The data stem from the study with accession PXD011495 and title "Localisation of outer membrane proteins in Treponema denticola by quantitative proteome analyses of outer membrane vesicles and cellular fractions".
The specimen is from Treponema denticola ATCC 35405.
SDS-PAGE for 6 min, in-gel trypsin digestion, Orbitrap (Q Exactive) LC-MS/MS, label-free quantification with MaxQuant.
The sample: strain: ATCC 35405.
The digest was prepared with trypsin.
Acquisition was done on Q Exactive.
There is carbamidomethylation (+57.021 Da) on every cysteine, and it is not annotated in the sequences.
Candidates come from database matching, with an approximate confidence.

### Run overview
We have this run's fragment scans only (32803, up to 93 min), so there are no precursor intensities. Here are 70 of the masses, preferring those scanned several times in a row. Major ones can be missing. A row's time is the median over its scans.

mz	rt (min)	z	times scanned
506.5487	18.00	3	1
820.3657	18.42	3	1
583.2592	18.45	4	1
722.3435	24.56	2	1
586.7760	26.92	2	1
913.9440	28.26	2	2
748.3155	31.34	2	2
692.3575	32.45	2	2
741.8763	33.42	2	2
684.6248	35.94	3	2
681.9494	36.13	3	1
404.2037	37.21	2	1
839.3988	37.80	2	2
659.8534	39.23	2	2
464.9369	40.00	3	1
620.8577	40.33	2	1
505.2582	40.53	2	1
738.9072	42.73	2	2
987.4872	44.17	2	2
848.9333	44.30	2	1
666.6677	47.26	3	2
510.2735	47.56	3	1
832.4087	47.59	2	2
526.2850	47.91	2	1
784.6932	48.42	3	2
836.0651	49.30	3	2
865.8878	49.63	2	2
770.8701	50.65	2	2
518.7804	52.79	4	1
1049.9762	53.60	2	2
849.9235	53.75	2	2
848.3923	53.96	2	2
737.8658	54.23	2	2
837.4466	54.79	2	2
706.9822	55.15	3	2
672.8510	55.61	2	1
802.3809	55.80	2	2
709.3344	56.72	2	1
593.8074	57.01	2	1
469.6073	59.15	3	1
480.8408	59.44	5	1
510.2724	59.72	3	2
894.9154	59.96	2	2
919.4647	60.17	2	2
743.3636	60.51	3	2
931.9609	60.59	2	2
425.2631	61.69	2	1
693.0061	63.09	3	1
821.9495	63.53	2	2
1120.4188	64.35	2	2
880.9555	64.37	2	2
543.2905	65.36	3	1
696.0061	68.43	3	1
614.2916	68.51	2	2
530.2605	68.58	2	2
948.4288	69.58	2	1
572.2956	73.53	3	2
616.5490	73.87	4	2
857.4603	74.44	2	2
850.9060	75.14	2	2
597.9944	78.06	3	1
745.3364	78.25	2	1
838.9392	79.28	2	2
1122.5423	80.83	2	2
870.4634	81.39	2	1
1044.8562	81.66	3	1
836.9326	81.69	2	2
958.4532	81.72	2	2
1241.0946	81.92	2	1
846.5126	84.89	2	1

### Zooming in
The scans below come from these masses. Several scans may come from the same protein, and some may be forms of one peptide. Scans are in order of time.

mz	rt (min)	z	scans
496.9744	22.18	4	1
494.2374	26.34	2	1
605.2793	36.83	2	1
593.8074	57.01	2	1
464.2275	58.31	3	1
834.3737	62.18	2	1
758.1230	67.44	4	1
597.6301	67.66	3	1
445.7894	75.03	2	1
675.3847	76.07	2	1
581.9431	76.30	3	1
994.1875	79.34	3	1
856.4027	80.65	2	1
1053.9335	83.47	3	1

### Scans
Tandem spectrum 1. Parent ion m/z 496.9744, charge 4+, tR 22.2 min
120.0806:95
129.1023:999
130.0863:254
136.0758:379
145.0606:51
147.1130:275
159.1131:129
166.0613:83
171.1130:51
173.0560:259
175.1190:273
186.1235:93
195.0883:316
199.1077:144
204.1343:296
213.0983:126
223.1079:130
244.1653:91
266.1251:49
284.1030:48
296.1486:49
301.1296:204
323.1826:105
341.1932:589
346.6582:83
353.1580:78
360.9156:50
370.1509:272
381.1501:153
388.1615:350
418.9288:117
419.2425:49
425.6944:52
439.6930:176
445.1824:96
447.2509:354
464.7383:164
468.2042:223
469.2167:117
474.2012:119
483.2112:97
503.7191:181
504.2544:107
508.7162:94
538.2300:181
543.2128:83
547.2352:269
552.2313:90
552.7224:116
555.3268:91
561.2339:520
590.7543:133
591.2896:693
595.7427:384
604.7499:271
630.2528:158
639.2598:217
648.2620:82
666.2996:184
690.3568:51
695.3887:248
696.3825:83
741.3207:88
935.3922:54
Rank 1: DGAHERPGDGESSVSYHGK (firm)
Labelled peaks: y1-H2O at 129.10 | y1-NH3 at 130.09 | immonium Y at 136.08 | a2 at 145.06 | y1 at 147.11 | b2 at 173.06 | y2-H2O at 186.12 | HG internal at 195.09 | y2 at 204.13 | GAH internal at 266.13 | y5^2 at 296.15 | YH internal at 301.13 | y3-H2O at 323.18 | y3 at 341.19 | a4 at 353.16 | SYH-H2O internal at 370.15 | b4 at 381.15 | SYH internal at 388.16 | SYHG internal at 445.18 | b9^2 at 468.20 | y4 at 504.25 | b11-H2O^2 at 552.23 | b11-NH3^2 at 552.72 | b11^2 at 561.23 | y5 at 591.29 | b12-H2O^2 at 595.74 | b12^2 at 604.75 | b13-H2O^2 at 639.26 | b13^2 at 648.26 | b6 at 666.30 | y6 at 690.36 | b15^2 at 741.32 | b9 at 935.39

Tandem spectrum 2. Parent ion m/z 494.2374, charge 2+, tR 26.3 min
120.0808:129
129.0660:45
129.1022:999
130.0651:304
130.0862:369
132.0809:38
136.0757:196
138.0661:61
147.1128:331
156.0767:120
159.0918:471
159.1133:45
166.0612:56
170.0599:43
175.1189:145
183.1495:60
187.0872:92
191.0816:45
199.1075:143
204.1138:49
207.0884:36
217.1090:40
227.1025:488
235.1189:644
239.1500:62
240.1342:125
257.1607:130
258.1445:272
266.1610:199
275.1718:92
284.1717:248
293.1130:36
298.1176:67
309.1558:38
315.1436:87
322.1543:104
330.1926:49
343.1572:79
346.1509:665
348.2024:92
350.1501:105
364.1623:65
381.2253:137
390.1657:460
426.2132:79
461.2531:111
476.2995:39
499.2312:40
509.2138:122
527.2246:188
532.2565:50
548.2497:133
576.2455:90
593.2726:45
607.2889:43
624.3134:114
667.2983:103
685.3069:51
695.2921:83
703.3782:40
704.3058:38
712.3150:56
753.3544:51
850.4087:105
Rank 1: HPEYWQK (firm)
Labelled peaks: y1-H2O at 129.10 | y1-NH3 at 130.09 | immonium Y at 136.08 | y1 at 147.11 | immonium W at 159.09 | PE-CO internal at 199.11 | b2-H2O at 217.11 | PE internal at 227.10 | b2 at 235.12 | y2-H2O at 257.16 | y2-NH3 at 258.14 | y2 at 275.17 | EY internal at 293.11 | WQ internal at 315.14 | YW-CO internal at 322.15 | b3-H2O at 346.15 | YW internal at 350.15 | b3 at 364.16 | PEY internal at 390.17 | y3 at 461.25 | a4 at 499.23 | b4-H2O at 509.21 | b4 at 527.22 | PEYW internal at 576.25 | y4-NH3 at 607.29 | y4 at 624.31 | b5-H2O at 695.29 | PEYWQ internal at 704.31 | y5 at 753.35 | y6 at 850.41

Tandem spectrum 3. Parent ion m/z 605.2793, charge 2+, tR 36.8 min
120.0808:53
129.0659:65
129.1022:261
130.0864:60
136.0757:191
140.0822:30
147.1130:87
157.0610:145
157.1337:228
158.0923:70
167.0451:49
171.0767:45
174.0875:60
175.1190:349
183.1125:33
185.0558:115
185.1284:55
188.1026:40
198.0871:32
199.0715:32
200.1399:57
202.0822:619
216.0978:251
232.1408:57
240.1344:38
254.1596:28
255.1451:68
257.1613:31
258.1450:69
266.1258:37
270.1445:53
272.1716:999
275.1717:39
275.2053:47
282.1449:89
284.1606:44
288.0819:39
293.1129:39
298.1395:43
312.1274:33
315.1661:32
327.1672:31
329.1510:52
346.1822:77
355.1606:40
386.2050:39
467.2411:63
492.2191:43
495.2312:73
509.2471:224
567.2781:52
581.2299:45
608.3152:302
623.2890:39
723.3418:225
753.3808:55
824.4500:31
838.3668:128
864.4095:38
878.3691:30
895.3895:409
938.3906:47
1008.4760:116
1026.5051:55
Rank 1: SNLGDDVYNGR (firm)
Labelled peaks: immonium Y at 136.08 | y1-NH3 at 158.09 | a2 at 174.09 | y1 at 175.12 | b2-NH3 at 185.06 | b2 at 202.08 | y2 at 232.14 | GDD internal at 288.08 | b3-NH3 at 298.14 | b3 at 315.17 | y3 at 346.18 | b4-NH3 at 355.16 | y4-NH3 at 492.22 | y4 at 509.25 | y5 at 608.32 | y6 at 723.34 | y7 at 838.37 | y8-NH3 at 878.37 | y8 at 895.39 | y9 at 1008.48

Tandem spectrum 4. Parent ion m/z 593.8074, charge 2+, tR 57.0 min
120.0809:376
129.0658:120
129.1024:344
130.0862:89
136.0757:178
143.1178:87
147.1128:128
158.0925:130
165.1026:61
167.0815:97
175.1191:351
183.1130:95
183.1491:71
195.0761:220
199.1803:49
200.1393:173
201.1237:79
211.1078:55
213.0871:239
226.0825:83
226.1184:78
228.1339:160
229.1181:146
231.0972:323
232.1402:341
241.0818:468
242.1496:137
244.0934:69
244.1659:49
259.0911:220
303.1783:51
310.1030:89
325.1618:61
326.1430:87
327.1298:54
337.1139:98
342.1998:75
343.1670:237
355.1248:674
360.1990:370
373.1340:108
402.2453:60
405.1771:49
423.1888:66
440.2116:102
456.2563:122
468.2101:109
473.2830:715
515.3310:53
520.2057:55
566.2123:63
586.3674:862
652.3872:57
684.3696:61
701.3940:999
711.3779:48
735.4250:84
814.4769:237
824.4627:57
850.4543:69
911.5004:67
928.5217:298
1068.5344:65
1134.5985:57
Rank 1: EENLDILQGR (firm)
Labelled peaks: y1-NH3 at 158.09 | y1 at 175.12 | NL-CO internal at 200.14 | LD-CO internal at 201.12 | EN-H2O internal at 226.08 | NL internal at 228.13 | LD internal at 229.12 | a2 at 231.10 | y2 at 232.14 | b2-H2O at 241.08 | LQ internal at 242.15 | EN internal at 244.09 | b2 at 259.09 | LDI internal at 342.20 | b3-H2O at 355.12 | y3 at 360.20 | b3 at 373.13 | y4-NH3 at 456.26 | b4-H2O at 468.21 | y4 at 473.28 | y5 at 586.37 | y6-NH3 at 684.37 | y6 at 701.39 | y7 at 814.48 | y8-NH3 at 911.50 | y8 at 928.52

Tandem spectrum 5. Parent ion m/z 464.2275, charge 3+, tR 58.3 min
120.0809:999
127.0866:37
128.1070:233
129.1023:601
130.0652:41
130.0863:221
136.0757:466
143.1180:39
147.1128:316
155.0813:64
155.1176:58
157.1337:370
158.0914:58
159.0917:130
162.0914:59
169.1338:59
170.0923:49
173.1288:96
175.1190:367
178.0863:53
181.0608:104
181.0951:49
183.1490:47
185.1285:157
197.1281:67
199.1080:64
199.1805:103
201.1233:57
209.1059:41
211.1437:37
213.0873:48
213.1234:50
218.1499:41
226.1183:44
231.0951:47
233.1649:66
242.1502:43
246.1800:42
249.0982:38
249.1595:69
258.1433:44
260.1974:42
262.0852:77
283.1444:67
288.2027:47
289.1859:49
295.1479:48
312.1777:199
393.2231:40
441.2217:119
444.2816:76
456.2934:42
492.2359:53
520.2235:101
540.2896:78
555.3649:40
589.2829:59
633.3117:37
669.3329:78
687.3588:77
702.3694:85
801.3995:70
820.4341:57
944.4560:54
Rank 1: no peptide assigned

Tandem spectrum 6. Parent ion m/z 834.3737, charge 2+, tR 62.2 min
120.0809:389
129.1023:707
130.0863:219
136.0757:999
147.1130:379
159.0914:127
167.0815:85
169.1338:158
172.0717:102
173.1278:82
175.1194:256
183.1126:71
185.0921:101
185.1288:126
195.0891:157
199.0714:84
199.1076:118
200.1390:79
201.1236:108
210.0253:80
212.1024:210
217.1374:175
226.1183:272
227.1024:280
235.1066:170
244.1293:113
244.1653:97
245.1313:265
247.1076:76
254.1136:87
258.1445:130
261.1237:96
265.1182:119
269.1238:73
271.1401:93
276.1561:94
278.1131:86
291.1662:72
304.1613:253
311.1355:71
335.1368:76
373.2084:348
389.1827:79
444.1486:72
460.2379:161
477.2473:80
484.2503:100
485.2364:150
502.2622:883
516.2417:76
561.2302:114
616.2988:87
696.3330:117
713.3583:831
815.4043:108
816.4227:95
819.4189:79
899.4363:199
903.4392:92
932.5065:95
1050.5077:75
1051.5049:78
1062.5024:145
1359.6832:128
Rank 1: DGYNGVYWPNPNGSK (firm)
Labelled peaks: y1-H2O at 129.10 | y1-NH3 at 130.09 | immonium Y at 136.08 | y1 at 147.11 | immonium W at 159.09 | PNG internal at 269.12 | NGV internal at 271.14 | y3 at 291.17 | GYN internal at 335.14 | y5-H2O at 484.25 | y5-NH3 at 485.24 | y5 at 502.26 | y6 at 616.30 | y7-NH3 at 696.33 | y7 at 713.36 | y8 at 899.44 | y9 at 1062.50

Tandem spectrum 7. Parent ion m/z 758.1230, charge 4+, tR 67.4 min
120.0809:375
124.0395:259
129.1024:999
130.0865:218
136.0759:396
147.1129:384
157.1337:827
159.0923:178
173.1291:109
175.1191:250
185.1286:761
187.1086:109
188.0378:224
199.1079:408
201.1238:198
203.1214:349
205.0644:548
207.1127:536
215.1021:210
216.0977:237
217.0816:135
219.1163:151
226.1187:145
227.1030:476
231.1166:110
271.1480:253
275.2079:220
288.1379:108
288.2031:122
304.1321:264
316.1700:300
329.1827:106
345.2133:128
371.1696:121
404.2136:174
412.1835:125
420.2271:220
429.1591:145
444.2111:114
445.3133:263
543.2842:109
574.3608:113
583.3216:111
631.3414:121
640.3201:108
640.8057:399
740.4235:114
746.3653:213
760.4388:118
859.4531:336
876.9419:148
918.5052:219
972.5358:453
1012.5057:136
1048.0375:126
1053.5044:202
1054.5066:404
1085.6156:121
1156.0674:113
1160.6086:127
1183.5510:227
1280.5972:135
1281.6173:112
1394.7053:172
Rank 1: not identified

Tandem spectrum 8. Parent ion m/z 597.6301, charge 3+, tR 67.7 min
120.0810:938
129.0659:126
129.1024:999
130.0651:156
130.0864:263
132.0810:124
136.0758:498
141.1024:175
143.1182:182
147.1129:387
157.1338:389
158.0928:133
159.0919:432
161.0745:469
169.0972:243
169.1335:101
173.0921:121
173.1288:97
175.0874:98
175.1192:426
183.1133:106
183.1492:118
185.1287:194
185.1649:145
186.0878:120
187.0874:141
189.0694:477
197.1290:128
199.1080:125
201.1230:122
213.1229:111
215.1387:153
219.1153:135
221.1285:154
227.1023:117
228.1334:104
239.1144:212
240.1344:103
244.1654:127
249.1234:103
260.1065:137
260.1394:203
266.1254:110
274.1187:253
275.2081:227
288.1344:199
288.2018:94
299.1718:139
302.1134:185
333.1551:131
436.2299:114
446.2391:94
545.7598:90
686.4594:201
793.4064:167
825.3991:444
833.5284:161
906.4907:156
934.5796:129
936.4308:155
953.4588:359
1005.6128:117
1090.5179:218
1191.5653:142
Rank 1: no peptide assigned

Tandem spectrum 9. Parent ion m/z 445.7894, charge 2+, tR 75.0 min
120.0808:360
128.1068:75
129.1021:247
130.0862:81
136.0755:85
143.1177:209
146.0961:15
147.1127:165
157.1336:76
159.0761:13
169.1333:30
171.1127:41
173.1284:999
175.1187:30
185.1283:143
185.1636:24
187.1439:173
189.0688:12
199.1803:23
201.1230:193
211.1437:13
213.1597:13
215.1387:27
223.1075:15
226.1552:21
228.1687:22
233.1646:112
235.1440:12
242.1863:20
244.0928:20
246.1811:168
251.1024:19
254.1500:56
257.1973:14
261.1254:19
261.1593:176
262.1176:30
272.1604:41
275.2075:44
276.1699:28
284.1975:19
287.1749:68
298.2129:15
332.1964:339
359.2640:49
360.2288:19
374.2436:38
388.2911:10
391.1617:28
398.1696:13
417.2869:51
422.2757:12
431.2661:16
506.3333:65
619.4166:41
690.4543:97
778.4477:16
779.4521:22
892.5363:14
Rank 1: SLALFIVK (firm)
Labelled peaks: immonium F at 120.08 | y1-H2O at 129.10 | y1-NH3 at 130.09 | y1 at 147.11 | LA-CO internal at 157.13 | a2 at 173.13 | LA internal at 185.13 | IV-CO internal at 185.16 | b2 at 201.12 | IV internal at 213.16 | y2-H2O at 228.17 | LF-CO internal at 233.16 | y2 at 246.18 | b3-H2O at 254.15 | LF internal at 261.16 | b3 at 272.16 | LAL internal at 298.21 | ALF internal at 332.20 | y3 at 359.26 | FIV internal at 360.23 | LFI internal at 374.24 | y4 at 506.33 | y5 at 619.42 | y6 at 690.45

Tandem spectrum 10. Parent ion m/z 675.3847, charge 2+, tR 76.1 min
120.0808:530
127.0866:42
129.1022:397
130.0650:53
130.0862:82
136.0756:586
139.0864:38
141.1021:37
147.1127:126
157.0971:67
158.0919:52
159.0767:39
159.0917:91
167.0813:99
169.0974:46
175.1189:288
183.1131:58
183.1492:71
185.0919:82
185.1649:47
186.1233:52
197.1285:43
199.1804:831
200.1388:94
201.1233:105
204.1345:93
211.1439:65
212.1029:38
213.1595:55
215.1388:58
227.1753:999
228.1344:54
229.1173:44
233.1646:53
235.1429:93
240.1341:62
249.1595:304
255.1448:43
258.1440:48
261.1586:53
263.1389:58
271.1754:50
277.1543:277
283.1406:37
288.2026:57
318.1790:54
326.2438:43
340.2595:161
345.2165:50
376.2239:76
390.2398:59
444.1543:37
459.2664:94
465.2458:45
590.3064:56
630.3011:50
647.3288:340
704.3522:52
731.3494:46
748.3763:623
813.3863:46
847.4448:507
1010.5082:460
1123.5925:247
Rank 1: LLLYVTGMGNIR (firm)
Labelled peaks: immonium Y at 136.08 | y1-NH3 at 158.09 | TG internal at 159.08 | y1 at 175.12 | VT-H2O internal at 183.11 | a2 at 199.18 | NI-CO internal at 200.14 | VT internal at 201.12 | b2 at 227.18 | NI internal at 228.13 | YV-CO internal at 235.14 | VTG-H2O internal at 240.13 | LY-CO internal at 249.16 | VTG internal at 258.14 | YV internal at 263.14 | y2-NH3 at 271.18 | LY internal at 277.15 | y2 at 288.20 | b3 at 340.26 | LYV internal at 376.22 | LLY internal at 390.24 | y4 at 459.27 | y5 at 590.31 | y6-NH3 at 630.30 | y6 at 647.33 | y7-NH3 at 731.35 | y7 at 748.38 | y8 at 847.44 | y9 at 1010.51 | y10 at 1123.59

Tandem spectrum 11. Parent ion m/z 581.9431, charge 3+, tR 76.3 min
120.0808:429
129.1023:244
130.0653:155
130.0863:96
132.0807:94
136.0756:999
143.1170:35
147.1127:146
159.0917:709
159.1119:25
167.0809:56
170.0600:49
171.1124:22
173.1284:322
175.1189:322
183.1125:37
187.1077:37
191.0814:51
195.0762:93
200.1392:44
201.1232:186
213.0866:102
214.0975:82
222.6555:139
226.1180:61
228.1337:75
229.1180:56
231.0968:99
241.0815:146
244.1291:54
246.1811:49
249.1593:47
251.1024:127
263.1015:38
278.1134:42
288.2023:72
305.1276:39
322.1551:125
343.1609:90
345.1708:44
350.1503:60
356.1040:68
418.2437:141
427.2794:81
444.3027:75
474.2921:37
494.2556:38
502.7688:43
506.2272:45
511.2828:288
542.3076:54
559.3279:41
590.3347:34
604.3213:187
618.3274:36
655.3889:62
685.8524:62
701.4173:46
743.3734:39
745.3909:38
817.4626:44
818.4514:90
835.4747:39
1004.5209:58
Rank 1: EEDYWWYLDLRR (firm)
Labelled peaks: immonium Y at 136.08 | immonium W at 159.09 | y1 at 175.12 | LD-CO internal at 201.12 | y3^2 at 222.66 | LD internal at 229.12 | a2 at 231.10 | b2-H2O at 241.08 | YW-CO internal at 322.16 | YW internal at 350.15 | b3-H2O at 356.10 | y6^2 at 418.24 | y3-NH3 at 427.28 | y3 at 444.30 | y7-NH3^2 at 502.77 | y7^2 at 511.28 | y4-NH3 at 542.31 | y4 at 559.33 | y8^2 at 604.32 | y5-NH3 at 655.39 | y9^2 at 685.85 | y10^2 at 743.37 | y6-H2O at 817.46 | y6-NH3 at 818.45 | y6 at 835.47 | y7-NH3 at 1004.52

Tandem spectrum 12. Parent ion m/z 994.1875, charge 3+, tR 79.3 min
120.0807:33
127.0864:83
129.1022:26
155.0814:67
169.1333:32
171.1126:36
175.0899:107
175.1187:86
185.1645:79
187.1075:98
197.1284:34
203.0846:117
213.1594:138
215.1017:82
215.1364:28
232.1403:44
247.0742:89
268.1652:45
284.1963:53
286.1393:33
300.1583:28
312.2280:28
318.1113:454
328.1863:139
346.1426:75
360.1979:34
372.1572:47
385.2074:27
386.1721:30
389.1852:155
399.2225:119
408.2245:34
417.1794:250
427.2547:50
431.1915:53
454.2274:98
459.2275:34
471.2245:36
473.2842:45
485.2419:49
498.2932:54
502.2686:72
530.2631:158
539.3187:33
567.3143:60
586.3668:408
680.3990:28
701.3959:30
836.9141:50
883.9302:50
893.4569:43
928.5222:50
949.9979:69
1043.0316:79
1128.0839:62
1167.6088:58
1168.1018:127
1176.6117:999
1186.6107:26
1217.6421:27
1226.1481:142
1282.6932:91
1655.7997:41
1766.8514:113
Relative to scan 4, the neutral mass is about 1793.94 Da heavier. Shared peaks include scan 4's y1, y2, y3, y4, y5, y6 and y8.
Rank 1: AMDVLVPGLGEIIGGSEREENLDILQGR (firm)
Labelled peaks: PG-CO internal at 127.09 | PG internal at 155.08 | VP-CO internal at 169.13 | GL internal at 171.11 | a2 at 175.09 | y1 at 175.12 | VL-CO internal at 185.16 | DV-CO internal at 187.11 | VP internal at 197.13 | b2 at 203.08 | VL internal at 213.16 | DV internal at 215.10 | y2 at 232.14 | MD internal at 247.07 | PGL internal at 268.17 | IIG internal at 284.20 | VLV internal at 312.23 | b3 at 318.11 | DVL internal at 328.19 | MDV internal at 346.14 | y3 at 360.20 | a4 at 389.19 | b4 at 417.18 | DVLV internal at 427.25 | PGLGE internal at 454.23 | MDVL internal at 459.23 | y4 at 473.28 | a5 at 502.27 | b5 at 530.26 | PGLGEI internal at 567.31 | y5 at 586.37 | y6 at 701.40 | y15^2 at 836.91 | y16^2 at 893.46 | y8 at 928.52 | y17^2 at 950.00 | y19^2 at 1043.03 | y21^2 at 1128.08 | y22-H2O^2 at 1167.61 | y22-NH3^2 at 1168.10 | y22^2 at 1176.61 | y10 at 1186.61 | y23-NH3^2 at 1217.64 | y23^2 at 1226.15 | y24^2 at 1282.69 | y15-NH3 at 1655.80

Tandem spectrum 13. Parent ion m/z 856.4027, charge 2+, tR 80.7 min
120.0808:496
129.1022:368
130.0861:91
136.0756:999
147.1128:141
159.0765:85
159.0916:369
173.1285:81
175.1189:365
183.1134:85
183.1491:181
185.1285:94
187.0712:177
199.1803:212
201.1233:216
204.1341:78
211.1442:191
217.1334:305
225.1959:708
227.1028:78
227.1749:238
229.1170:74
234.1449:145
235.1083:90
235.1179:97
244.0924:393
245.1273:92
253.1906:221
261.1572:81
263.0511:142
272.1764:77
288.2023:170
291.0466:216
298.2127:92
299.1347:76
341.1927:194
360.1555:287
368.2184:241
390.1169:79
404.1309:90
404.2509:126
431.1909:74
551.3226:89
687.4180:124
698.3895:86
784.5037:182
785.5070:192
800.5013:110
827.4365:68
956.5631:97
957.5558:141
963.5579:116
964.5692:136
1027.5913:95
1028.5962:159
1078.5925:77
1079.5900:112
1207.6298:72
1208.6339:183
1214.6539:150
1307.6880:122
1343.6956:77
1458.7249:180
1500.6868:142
Rank 1: SGYPFDAFEFFGISK (good)
Labelled peaks: immonium F at 120.08 | y1-H2O at 129.10 | y1-NH3 at 130.09 | immonium Y at 136.08 | y1 at 147.11 | y2 at 234.14 | y4 at 404.25 | y5 at 551.32 | y6 at 698.39 | y7 at 827.44

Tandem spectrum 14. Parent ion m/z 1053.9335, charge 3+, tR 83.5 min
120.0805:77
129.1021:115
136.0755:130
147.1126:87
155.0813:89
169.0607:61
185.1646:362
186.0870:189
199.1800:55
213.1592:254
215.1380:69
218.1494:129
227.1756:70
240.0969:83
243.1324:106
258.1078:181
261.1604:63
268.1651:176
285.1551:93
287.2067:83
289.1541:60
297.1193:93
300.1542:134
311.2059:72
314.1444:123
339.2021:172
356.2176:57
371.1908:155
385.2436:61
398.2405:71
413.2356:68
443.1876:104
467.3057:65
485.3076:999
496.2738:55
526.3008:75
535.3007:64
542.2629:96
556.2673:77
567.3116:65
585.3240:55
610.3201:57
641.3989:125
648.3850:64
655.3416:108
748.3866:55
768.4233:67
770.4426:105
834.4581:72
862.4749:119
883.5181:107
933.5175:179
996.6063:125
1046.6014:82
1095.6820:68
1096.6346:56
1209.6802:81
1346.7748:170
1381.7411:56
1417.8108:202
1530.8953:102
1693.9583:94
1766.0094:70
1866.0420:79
Rank 1: not identified

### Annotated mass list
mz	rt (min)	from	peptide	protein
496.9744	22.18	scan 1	DGAHERPGDGESSVSYHGK	BAAT/Acyl-CoA thioester hydrolase C-terminal domain-containing protein (Q73KP3)
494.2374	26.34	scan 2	HPEYWQK	BAAT/Acyl-CoA thioester hydrolase C-terminal domain-containing protein (Q73KP3)
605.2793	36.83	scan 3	SNLGDDVYNGR	Oxidoreductase, short chain dehydrogenase/reductase family (Q73PW1)
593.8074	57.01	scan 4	EENLDILQGR	asnS
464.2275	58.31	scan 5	unknown	-
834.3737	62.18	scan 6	DGYNGVYWPNPNGSK	BAAT/Acyl-CoA thioester hydrolase C-terminal domain-containing protein (Q73KP3)
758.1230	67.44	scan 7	unknown	-
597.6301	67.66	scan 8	unknown	-
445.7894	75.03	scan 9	SLALFIVK	Oxidoreductase, short chain dehydrogenase/reductase family (Q73PW1)
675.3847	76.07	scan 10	LLLYVTGMGNIR	asnS
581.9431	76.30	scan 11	EEDYWWYLDLRR	asnS
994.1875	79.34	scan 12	AMDVLVPGLGEIIGGSEREENLDILQGR	asnS
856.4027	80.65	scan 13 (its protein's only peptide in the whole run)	SGYPFDAFEFFGISK	Dihydroorotase, putative (Q73KW0) (rests on one peptide)
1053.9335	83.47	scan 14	unknown	-

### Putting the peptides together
- Scans 1, 2 and 6: 3 peptides of BAAT/Acyl-CoA thioester hydrolase C-terminal domain-containing protein (TDE_2174, Q73KP3). These scans cover residues 11-25, 134-152 and 163-169 of its 311 residues.
- Scans 3 and 9: 2 peptides of Oxidoreductase, short chain dehydrogenase/reductase family (TDE_0685, Q73PW1). These scans cover residues 187-197 and 254-261 of its 265 residues.
- Scans 4, 10, 11 and 12: 4 peptides of Asparagine--tRNA ligase (asnS, Q73P19). These scans cover residues 386-413, 421-432 and 448-459 of its 473 residues.